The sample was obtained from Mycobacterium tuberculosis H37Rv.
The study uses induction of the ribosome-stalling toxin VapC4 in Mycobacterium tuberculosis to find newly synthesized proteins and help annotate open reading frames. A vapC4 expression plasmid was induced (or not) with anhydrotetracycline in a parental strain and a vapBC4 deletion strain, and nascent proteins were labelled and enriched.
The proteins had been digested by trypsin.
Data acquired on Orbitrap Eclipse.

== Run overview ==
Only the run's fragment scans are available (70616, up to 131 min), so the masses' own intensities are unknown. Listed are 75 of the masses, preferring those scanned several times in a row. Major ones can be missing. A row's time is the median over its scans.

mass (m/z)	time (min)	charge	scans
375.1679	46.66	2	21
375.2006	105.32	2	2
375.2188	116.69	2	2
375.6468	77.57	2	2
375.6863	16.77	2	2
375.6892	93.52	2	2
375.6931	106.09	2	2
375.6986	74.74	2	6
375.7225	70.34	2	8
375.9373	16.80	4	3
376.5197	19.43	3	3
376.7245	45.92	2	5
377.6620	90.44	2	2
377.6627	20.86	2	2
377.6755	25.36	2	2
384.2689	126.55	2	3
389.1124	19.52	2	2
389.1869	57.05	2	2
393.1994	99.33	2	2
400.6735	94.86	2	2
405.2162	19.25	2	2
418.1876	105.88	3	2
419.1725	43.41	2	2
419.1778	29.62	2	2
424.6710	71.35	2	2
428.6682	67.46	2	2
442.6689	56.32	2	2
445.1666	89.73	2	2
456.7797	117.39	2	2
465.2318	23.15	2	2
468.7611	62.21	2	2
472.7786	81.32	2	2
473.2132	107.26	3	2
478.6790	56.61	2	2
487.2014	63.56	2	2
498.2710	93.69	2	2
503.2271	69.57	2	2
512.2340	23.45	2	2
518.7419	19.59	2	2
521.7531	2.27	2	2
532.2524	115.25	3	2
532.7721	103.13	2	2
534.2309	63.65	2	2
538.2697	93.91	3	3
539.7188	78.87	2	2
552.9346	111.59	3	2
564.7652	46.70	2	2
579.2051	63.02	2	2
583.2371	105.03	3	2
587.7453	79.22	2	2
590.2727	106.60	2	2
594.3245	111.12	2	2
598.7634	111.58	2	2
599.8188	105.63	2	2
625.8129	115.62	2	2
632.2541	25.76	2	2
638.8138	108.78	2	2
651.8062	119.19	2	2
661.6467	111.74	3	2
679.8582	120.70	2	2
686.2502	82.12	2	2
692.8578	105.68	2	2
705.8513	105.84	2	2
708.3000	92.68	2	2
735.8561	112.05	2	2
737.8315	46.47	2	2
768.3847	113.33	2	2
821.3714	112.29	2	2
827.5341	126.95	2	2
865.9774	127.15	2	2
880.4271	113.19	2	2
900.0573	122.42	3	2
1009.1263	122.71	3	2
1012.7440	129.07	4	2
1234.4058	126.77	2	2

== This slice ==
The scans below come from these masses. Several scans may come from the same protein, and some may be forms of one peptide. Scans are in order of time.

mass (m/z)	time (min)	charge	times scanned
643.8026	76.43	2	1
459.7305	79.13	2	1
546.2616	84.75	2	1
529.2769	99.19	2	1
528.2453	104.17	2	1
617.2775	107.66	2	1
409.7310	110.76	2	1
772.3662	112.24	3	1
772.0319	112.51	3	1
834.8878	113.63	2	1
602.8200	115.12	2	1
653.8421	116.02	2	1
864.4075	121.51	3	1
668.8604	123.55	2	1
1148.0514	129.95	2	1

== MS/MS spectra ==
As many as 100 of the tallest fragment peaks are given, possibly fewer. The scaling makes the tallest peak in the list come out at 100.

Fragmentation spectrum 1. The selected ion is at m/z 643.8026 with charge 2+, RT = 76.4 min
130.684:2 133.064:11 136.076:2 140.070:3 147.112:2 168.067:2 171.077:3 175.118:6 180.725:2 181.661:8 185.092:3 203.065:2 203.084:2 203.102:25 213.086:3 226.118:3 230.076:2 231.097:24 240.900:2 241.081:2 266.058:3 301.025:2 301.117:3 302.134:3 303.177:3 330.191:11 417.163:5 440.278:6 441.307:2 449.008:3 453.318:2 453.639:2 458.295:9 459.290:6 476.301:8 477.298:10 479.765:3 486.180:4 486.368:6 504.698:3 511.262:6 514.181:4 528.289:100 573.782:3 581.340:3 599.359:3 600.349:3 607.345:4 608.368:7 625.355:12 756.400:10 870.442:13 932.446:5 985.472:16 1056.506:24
Assignments: 175.118 y1 +R, 303.177 y2 +Q, 528.289 y4 +PQ, 756.400 y6 +ID, 870.442 y7 +N, 985.472 y8 +D, 1056.506 y9 +A, 231.097 b2 +TE, 302.134 b3 +A, 417.163 b4 +D, 511.262 y4-NH3, 213.086 b2-H2O, 514.181 b5-NH3, 203.102 a2, 226.118 int. PQ, 230.076 int. DN, 301.117 int. ADN
Candidate: TEADNIDPQQR
Match probability: 99%
Next best: n/a

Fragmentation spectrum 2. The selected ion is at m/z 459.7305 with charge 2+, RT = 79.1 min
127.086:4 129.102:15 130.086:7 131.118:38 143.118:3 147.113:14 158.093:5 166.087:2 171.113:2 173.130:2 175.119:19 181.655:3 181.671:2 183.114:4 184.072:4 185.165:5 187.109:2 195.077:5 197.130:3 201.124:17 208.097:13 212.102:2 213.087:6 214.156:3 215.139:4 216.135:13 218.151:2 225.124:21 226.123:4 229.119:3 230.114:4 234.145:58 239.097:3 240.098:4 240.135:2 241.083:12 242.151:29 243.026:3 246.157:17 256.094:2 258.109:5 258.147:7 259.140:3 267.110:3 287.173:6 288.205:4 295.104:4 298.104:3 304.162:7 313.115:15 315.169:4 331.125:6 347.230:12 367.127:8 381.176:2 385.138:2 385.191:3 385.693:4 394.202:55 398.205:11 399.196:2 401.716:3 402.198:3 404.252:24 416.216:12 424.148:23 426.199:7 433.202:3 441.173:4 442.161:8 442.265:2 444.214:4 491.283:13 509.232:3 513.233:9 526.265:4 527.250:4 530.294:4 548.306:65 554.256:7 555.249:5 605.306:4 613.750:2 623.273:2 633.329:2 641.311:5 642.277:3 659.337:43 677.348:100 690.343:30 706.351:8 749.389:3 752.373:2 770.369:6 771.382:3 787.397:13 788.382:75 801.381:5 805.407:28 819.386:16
Assignments: 175.119 y1 +R, 304.162 y2 +E, 433.202 y3 +E, 690.343 y6 +GSI, 819.386 y7 +E, 229.119 b2 +VE, 158.093 y1-NH3, 801.381 y7-H2O, 201.124 a2, 258.147 a3
Candidate: VEGSIEER
Match probability: 90%
Next best: n/a
Another precursor seems to contribute: IQEGSGLSK, 2+, precursor 459.75. Ions: 147.113 y1, 234.145 y2, 242.151 b2, 347.230 y3, 404.252 y4, 491.283 y5, 548.306 y6, 677.348 y7, 805.407 y8

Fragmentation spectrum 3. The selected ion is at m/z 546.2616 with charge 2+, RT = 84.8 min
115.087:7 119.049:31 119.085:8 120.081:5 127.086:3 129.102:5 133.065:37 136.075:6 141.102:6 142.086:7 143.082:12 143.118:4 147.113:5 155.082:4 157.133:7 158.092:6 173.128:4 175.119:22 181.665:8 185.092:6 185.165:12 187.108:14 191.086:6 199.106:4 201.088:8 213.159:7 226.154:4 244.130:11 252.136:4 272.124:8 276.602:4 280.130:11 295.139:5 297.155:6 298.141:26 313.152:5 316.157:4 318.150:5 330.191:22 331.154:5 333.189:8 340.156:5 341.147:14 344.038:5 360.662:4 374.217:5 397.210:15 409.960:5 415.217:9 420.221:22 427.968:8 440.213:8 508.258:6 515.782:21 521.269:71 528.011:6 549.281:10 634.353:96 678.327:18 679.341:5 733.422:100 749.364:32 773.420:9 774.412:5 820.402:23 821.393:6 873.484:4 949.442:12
Assignments: 175.119 y1 +R, 549.281 y4 +TLC[Carbamidomethyl], 678.327 y5 +E, 749.364 y6 +A, 820.402 y7 +A, 949.442 y8 +E, 143.082 b2 +AA, 272.124 b3 +E, 158.092 y1-NH3, 331.154 y5-NH3 2+, 115.087 a2, 244.130 a3
Candidate: AAEAAETLC[Carbamidomethyl]R
Match probability: 99%
Next best: n/a

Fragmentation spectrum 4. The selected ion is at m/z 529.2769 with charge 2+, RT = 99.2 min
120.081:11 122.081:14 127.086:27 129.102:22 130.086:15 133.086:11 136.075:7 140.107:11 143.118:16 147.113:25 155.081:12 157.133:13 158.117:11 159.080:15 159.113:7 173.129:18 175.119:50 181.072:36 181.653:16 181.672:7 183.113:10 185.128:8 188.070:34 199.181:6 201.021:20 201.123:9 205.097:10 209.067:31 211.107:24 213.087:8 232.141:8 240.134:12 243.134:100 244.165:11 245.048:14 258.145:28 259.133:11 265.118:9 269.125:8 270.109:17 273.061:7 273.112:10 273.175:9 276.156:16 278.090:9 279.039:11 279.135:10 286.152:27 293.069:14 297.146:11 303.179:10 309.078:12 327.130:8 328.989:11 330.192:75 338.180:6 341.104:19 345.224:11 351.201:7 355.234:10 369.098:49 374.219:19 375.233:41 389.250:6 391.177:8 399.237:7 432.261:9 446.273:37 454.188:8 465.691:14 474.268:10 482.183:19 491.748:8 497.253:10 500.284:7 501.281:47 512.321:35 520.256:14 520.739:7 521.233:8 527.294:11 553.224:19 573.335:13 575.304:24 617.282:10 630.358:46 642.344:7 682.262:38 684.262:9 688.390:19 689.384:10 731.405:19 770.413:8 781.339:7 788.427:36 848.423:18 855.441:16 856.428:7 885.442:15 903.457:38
Assignments: 175.119 y1 +R, 389.250 y3 +TI, 446.273 y4 +G, 731.405 y6 +ER, 788.427 y7 +G, 903.457 y8 +D, 155.081 b2 +PG, 270.109 b3 +D, 327.130 b4 +G, 770.413 y7-H2O, 885.442 y8-H2O, 127.086 a2
Candidate: PGDGERGTIR
Match probability: 90%
Next best: n/a

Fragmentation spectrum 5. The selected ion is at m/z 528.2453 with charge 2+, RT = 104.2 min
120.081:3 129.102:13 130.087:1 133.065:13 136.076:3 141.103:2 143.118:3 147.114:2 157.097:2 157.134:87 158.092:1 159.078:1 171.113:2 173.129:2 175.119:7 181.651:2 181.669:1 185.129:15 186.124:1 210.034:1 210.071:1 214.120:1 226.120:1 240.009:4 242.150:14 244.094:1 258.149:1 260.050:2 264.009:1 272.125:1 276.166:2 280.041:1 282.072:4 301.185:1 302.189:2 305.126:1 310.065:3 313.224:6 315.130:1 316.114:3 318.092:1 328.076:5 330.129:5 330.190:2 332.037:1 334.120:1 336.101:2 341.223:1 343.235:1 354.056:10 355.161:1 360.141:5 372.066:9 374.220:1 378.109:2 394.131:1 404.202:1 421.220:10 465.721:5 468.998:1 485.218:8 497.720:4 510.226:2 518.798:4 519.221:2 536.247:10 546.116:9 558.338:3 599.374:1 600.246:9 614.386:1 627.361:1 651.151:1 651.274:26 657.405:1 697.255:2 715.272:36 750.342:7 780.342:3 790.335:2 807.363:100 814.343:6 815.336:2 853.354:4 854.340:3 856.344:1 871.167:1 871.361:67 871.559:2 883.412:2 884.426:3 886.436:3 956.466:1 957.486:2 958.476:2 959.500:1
Assignments: 175.119 y1 +R, 485.218 y3 +YM[Oxidation], 600.246 y4 +D, 715.272 y5 +D, 814.343 y6 +V, 871.361 y7 +G, 185.129 b2 +AI, 242.150 b3 +G, 341.223 b4 +V, 158.092 y1-NH3, 305.126 y2-NH3, 421.220 y3-CH4SO, 536.247 y4-CH4SO, 651.274 y5-CH4SO, 697.255 y5-H2O, 750.342 y6-CH4SO, 807.363 y7-CH4SO, 853.354 y7-H2O, 854.340 y7-NH3, 157.134 a2, 313.224 a4, 129.102 int. GV-CO, 143.118 int. IG-CO, 157.097 int. GV, 171.113 int. IG, 272.125 int. GVD, 330.129 int. VDD, 136.076 Imm-Y
Candidate: AIGVDDYM[Oxidation]R
Match probability: 99%
Next best: n/a

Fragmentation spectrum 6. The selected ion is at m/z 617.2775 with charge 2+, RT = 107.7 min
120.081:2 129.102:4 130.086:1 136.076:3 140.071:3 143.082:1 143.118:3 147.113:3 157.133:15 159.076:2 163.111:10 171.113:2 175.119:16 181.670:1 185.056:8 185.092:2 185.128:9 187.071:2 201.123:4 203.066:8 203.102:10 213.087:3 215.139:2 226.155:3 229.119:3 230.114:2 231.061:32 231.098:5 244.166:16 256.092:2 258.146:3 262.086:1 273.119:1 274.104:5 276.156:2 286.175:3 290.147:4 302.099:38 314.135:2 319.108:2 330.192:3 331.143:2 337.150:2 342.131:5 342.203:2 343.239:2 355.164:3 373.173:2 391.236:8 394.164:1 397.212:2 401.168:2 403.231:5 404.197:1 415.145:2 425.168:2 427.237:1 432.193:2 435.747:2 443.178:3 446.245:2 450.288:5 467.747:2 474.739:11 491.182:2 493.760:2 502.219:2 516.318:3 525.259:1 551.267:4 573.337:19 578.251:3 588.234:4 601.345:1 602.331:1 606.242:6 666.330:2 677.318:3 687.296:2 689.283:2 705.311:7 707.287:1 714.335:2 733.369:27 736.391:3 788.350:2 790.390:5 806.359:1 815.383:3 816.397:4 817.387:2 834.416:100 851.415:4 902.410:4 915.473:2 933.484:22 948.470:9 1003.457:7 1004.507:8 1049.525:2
Assignments: 147.113 y1 +K, 391.236 y3 +PF, 551.267 y4 +C[Carbamidomethyl], 714.335 y5 +Y, 815.383 y6 +T, 902.410 y7 +S, 1003.457 y8 +T, 231.098 b2 +TE, 129.102 y1-H2O, 130.086 y1-NH3, 213.087 b2-H2O, 314.135 b3-H2O, 401.168 b4-H2O, 502.219 b5-H2O, 203.102 a2, 120.081 Imm-F, 136.076 Imm-Y
Candidate: TETSTYC[Carbamidomethyl]PFK
Match probability: 80%
Next best: TETSTYC[Carbamidomethyl]FPK 10%
The order of two neighbouring residues is in doubt.
Another precursor seems to contribute: DDAVTC[Carbamidomethyl]GLIDR, 2+, precursor 617.79. Ions: 175.119 y1, 231.061 b2, 290.147 y2, 302.099 b3, 403.231 y3, 516.318 y4, 573.337 y5, 733.369 y6, 834.416 y7, 933.484 y8

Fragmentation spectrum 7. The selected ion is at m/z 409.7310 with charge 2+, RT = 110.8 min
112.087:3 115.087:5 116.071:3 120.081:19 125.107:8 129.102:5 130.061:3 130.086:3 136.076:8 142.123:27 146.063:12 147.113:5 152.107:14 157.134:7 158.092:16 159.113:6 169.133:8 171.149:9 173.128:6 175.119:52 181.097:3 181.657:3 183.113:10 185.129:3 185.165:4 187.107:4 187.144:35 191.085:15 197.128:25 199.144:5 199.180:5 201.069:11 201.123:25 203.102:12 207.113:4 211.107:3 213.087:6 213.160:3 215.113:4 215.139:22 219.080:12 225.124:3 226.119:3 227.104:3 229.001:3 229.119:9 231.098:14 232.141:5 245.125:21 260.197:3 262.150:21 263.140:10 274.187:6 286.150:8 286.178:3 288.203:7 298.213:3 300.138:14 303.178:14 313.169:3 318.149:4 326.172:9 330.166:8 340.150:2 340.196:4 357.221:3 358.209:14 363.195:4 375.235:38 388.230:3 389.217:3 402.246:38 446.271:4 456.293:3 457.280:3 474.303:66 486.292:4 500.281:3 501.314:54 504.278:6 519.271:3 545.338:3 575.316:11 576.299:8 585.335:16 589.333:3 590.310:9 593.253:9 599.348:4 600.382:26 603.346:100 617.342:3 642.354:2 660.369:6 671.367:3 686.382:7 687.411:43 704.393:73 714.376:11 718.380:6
Assignments: 175.119 y1 +R, 232.141 y2 +G, 303.178 y3 +A, 402.246 y4 +V, 501.314 y5 +V, 600.382 y6 +V, 687.411 y7 +S, 219.080 b2 +MS, 318.149 b3 +V, 158.092 y1-NH3, 215.113 y2-NH3, 286.150 y3-NH3, 201.069 b2-H2O, 300.138 b3-H2O, 191.085 a2, 286.178 int. SVV, 298.213 int. VVV, 112.087 Imm-R-NH3
Candidate: MSVVVAGR
Match probability: 99%
Next best: n/a
Another precursor seems to contribute: LTEVLSR, 2+, precursor 409.24. Ions: 215.139 b2, 262.150 y2, 375.235 y3, 474.303 y4, 603.346 y5, 704.393 y6

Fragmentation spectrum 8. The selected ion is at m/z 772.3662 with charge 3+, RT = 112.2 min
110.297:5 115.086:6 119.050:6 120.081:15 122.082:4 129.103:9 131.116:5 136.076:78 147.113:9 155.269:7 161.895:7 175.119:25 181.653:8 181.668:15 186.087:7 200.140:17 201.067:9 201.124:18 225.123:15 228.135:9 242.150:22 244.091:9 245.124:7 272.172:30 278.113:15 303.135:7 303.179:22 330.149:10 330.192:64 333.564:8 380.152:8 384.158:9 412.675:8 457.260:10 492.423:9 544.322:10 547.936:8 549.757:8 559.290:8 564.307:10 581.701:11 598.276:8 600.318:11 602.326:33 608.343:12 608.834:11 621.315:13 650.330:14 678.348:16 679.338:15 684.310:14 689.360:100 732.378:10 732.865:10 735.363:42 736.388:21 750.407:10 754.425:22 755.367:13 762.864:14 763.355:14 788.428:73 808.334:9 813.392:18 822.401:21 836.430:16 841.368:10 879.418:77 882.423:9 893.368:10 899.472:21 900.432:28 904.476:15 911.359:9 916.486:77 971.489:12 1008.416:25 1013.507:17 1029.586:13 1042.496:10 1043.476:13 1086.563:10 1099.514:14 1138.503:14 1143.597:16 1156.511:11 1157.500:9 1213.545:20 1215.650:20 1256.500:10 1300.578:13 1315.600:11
Assignments: 175.119 y1 +R, 303.179 y2 +Q, 602.326 y5 +GLE, 689.360 y6 +S, 788.428 y7 +V, 916.486 y8 +Q, 1029.586 y9 +I, 1143.597 y10 +N, 242.150 b2 +LQ, 808.334 b6, 1008.416 b8 +EA, 899.472 y8-NH3, 225.123 b2-NH3, 136.076 Imm-Y
Candidate: LQQDC[Carbamidomethyl]YEAYNIQVSGLEQR as its M+1 isotope
Match probability: 99%
Next best: n/a

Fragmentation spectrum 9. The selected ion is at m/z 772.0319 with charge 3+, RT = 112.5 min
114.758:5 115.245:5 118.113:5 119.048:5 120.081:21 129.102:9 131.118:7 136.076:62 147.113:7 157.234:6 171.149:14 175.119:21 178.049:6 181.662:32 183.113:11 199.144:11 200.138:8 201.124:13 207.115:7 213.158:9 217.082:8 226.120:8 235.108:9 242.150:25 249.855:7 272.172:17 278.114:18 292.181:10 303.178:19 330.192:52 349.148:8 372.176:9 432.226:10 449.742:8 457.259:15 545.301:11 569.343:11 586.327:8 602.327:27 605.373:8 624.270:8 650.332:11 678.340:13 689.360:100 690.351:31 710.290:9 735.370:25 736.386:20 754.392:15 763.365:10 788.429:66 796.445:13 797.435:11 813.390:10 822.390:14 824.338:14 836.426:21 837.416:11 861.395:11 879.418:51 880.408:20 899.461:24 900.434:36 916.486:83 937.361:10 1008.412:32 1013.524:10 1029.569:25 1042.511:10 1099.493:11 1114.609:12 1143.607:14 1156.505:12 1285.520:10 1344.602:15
Assignments: 175.119 y1 +R, 303.178 y2 +Q, 432.226 y3 +E, 545.301 y4 +L, 602.327 y5 +G, 689.360 y6 +S, 788.429 y7 +V, 916.486 y8 +Q, 1029.569 y9 +I, 1143.607 y10 +N, 242.150 b2 +LQ, 1008.412 b8, 1285.520 b10 +YN, 899.461 y8-NH3, 449.742 y8-H2O 2+, 207.115 int. AY-CO, 235.108 int. AY, 278.114 int. YN, 349.148 int. AYN, 136.076 Imm-Y
Candidate: LQQDC[Carbamidomethyl]YEAYNIQVSGLEQR
Match probability: 99%
Next best: n/a

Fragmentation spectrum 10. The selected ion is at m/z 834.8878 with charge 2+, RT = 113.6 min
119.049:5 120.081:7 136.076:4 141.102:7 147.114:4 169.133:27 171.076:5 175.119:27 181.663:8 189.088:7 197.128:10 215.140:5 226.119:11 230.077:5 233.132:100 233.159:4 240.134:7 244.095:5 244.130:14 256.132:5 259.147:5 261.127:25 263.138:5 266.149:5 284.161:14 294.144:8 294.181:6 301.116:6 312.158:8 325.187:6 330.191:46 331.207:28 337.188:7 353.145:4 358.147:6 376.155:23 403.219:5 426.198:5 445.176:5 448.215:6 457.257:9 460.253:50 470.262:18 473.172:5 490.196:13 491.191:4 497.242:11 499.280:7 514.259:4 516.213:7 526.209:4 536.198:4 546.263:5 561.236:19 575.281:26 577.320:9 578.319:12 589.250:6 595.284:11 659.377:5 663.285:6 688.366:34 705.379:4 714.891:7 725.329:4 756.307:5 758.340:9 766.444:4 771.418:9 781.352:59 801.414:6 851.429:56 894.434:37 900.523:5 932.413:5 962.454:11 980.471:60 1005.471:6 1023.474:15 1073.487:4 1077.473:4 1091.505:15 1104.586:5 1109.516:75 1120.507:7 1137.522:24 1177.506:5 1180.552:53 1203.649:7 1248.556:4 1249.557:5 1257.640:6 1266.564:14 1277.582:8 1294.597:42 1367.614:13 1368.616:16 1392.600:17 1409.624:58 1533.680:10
Assignments: 175.119 y1 +R, 448.215 y4 +SGE, 595.284 y5 +F, 781.352 y7 +GE, 894.434 y8 +I, 1023.474 y9 +E, 1137.522 y10 +N, 1266.564 y11 +E, 1367.614 y12 +T, 189.088 b2 +TS, 403.219 b4 +LT, 1005.471 y9-H2O, 1120.507 y10-NH3, 1248.556 y11-H2O, 171.076 b2-H2O, 284.161 b3-H2O, 514.259 b5-H2O, 120.081 Imm-F, 1249.557 y11-H2O 13C, 1368.616 y12 13C
Candidate: TSLTENEIGEFSGER
Match probability: 99%
Next best: n/a
Another precursor seems to contribute: M[Oxidation]IDNAEEYLDEGVR, 2+, precursor 835.37. Ions: 261.127 b2, 376.155 b3, 460.253 y4, 490.196 b4, 561.236 b5, 575.281 y5, 688.366 y6, 851.429 y7, 980.471 y8, 1109.516 y9, 1180.552 y10, 1294.597 y11, 1409.624 y12

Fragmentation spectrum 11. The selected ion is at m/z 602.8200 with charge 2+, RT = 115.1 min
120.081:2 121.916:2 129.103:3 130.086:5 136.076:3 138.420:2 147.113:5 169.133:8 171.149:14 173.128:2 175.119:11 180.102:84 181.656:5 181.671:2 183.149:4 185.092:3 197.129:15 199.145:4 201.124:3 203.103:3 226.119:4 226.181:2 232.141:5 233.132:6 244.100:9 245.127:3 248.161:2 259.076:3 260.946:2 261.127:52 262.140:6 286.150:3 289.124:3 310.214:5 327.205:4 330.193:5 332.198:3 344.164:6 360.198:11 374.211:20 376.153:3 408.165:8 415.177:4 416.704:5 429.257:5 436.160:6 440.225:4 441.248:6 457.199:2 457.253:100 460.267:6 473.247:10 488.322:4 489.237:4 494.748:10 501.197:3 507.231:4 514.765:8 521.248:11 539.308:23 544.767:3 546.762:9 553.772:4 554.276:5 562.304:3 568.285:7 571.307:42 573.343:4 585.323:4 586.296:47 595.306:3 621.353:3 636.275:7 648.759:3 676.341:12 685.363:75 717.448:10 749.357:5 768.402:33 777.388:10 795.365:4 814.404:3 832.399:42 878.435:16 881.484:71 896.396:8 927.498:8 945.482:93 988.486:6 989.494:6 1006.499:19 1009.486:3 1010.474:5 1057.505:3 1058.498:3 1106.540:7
Assignments: 175.119 y1 +R, 460.267 y3 +VW, 676.341 y5 +SE, 777.388 y6 +T, 878.435 y7 +T, 1006.499 y8 +Q, 199.145 b2 +VV, 327.205 b3 +Q, 571.307 y4-H2O, 988.486 y8-H2O, 494.748 y8-H2O 2+, 544.767 y9-NH3 2+, 171.149 a2, 989.494 y8-H2O 13C
Candidate: VVQTTSEVWR
Match probability: 90%
Next best: n/a
Another precursor seems to contribute: LM[Oxidation]LM[Oxidation]VEPGAGR, 2+, precursor 603.30. Ions: 232.141 y2, 261.127 b2, 360.198 y4, 374.211 b3, 457.253 y5, 521.248 b4, 586.296 y6, 685.363 y7, 749.357 b6, 832.399 y8, 945.482 y9

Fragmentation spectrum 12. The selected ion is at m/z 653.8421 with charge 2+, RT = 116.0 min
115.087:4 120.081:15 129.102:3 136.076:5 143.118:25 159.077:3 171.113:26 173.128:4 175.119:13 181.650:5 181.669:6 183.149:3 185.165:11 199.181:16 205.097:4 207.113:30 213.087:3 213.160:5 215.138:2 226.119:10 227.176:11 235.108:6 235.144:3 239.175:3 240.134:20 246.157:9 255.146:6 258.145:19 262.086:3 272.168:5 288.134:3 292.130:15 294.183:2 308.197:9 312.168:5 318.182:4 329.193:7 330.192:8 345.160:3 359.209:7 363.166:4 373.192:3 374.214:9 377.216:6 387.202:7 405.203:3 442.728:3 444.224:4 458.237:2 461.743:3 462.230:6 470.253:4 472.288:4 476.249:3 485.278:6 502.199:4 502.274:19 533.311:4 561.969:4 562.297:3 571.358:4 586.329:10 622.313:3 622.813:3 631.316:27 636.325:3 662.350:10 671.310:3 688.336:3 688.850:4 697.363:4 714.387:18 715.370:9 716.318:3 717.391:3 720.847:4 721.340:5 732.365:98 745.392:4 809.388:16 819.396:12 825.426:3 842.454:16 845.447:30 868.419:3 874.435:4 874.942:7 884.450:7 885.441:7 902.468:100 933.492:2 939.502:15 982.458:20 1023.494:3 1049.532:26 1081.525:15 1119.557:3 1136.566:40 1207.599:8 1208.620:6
Assignments: 175.119 y1 +R, 246.157 y2 +A, 374.214 y3 +Q, 502.274 y4 +Q, 631.316 y5 +E, 732.365 y6 +T, 845.447 y7 +L, 902.468 y8 +G, 1049.532 y9 +F, 1136.566 y10 +S, 1207.599 y11 +A, 171.113 b2 +VA, 258.145 b3 +S, 462.230 b5 +FG, 884.450 y8-H2O, 885.441 y8-NH3, 442.728 y8-H2O 2+, 240.134 b3-H2O, 387.202 b4-H2O, 444.224 b5-H2O, 143.118 a2, 159.077 int. AS, 205.097 int. FG, 207.113 int. SF-CO, 215.138 int. LT, 235.108 int. SF, 292.130 int. SFG, 318.182 int. FGL, 363.166 int. ASFG, 120.081 Imm-F
Candidate: VASFGLTEQQAR
Match probability: 99%
Next best: n/a

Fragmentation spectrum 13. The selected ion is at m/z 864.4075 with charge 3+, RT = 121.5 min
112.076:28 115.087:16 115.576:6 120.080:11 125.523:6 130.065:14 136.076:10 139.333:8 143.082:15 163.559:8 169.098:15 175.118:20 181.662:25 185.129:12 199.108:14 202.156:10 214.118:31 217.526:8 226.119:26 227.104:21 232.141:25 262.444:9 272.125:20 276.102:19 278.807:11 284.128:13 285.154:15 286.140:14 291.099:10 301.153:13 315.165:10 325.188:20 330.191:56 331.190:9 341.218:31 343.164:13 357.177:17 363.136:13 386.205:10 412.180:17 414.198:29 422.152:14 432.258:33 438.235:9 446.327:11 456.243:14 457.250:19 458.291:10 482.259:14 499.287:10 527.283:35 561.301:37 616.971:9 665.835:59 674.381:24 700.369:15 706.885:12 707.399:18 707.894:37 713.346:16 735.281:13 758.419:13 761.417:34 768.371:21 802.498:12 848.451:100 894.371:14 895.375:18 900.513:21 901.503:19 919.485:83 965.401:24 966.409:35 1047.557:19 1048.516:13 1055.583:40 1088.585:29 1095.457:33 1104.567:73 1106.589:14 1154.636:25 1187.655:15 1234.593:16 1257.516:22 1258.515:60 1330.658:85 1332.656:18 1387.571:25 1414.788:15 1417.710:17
Assignments: 175.118 y1 +R, 232.141 y2 +G, 432.258 y4 +SI, 561.301 y5 +E, 674.381 y6 +L, 761.417 y7 +S, 848.451 y8 +S, 919.485 y9 +A, 1047.557 y10 +Q, 1104.567 y11 +G, 1330.658 y13 +PE, 665.835 y13 2+, 1417.710 y14 +S, 143.082 b2 +AA, 214.118 b3 +A, 285.154 b4 +A, 414.198 b5 +E, 527.283 b6 +L, 713.346 b8 +AD, 115.087 a2, 386.205 a5, 499.287 a6, 272.125 int. AAE, 343.164 int. AAAE, 363.136 int. M[Oxidation]QS, 412.180 int. PEGQ
Candidate: AAAAELADWM[Oxidation]QSPEGQASSLESIGR
Match probability: 99%
Next best: n/a

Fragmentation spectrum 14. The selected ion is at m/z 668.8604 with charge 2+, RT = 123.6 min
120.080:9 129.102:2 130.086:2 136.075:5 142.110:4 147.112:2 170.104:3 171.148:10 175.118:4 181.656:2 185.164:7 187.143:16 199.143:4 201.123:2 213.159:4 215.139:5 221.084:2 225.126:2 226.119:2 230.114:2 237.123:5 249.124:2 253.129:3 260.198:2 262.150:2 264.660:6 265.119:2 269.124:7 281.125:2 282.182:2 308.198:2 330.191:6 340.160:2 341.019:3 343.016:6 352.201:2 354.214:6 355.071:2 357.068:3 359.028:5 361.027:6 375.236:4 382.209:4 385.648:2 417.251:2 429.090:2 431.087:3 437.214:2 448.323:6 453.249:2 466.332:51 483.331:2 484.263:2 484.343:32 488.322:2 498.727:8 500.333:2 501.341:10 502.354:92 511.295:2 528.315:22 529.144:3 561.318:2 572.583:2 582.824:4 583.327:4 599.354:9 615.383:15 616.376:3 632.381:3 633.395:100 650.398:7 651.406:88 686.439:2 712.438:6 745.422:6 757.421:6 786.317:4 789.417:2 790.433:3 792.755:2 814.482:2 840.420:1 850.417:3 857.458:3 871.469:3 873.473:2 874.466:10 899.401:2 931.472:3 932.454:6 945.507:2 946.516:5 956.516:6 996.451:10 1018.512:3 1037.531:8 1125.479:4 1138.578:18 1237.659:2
Assignments: 175.118 y1 +R, 262.150 y2 +S, 375.236 y3 +L, 488.322 y4 +I, 616.376 y5 +Q, 745.422 y6 +E, 874.466 y7 +E, 1037.531 y8 +Y, 1138.578 y9 +T, 1237.659 y10 +V, 199.143 b2 +VV, 599.354 y5-NH3, 282.182 b3-H2O, 171.148 a2, 136.075 Imm-Y
Candidate: VVTYEEQILSR
Match probability: 90%
Next best: n/a

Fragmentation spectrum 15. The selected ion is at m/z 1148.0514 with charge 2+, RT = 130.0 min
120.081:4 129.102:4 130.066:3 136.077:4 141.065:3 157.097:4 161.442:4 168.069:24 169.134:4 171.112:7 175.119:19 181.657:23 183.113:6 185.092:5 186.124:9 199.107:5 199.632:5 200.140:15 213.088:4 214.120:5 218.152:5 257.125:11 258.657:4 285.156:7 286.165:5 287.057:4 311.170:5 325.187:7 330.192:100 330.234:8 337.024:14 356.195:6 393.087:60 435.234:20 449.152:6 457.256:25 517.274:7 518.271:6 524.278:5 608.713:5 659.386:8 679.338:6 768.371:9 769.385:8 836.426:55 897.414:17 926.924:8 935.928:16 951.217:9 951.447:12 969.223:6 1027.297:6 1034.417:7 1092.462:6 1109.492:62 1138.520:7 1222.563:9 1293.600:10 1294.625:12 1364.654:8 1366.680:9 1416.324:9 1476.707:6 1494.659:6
Assignments: 175.119 y1 +R, 435.234 y3 +PY, 768.371 y6 +FGE, 897.414 y7 +E, 1109.492 y9 +PD, 1222.563 y10 +I, 1293.600 y11 +A, 1364.654 y12 +A, 157.097 b2 +VG, 285.156 b3 +Q, 356.195 b4 +A, 1092.462 y9-NH3, 129.102 a2, 257.125 int. GQA, 120.081 Imm-F, 136.077 Imm-Y
Candidate: VGQALSVM[Oxidation]EAAIPDEFGEPYR
Match probability: 99%
Next best: n/a

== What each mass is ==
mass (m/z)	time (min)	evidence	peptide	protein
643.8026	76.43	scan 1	TEADNIDPQQR	pks13
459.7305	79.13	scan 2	VEGSIEER	pks13
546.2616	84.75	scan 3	AAEAAETLC[Carbamidomethyl]R	Possible PhiRv2 prophage protein (P71947)
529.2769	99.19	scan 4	PGDGERGTIR	nadE
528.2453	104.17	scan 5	AIGVDDYM[Oxidation]R	lpdC
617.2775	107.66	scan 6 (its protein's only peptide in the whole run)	TETSTYC[Carbamidomethyl]PFK (uncertain)	Conserved protein (P96817), if the peptide is right (rests on one peptide)
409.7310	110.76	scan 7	MSVVVAGR	Probable alanine rich hydrolase (I6XF92)
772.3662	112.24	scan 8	LQQDC[Carbamidomethyl]YEAYNIQVSGLEQR as its M+1 isotope	nadE
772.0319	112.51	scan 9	LQQDC[Carbamidomethyl]YEAYNIQVSGLEQR	nadE
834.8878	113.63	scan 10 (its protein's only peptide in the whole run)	TSLTENEIGEFSGER	XPB (rests on one peptide)
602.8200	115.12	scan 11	VVQTTSEVWR	Possible PhiRv2 prophage protein (P71947)
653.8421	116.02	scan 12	VASFGLTEQQAR	lpdC
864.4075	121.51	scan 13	AAAAELADWM[Oxidation]QSPEGQASSLESIGR	pks13
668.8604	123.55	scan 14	VVTYEEQILSR	lpdC
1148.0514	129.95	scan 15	VGQALSVM[Oxidation]EAAIPDEFGEPYR	Probable conserved ATP-binding protein ABC transporter (O53343)

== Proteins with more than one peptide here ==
- Scans 1, 2 and 13: 3 peptides of Polyketide synthase Pks13 (pks13, I6X8D2). These scans cover residues 196-206, 639-663 and 1503-1510 of its 1733 residues.
- Scans 3 and 11: 2 peptides of Possible PhiRv2 prophage protein (Rv2650c, P71947). These scans cover residues 119-128 and 225-234 of its 479 residues.
- Scans 4, 8 and 9: 2 peptides of Glutamine-dependent NAD(+) synthetase (nadE, P9WJJ3). These scans cover residues 138-147 and 336-354 of its 679 residues.
- Scans 5, 12 and 14: 3 peptides of Dihydrolipoyl dehydrogenase (lpdC, P9WHH9). These scans cover residues 158-168, 290-298 and 355-366 of its 464 residues.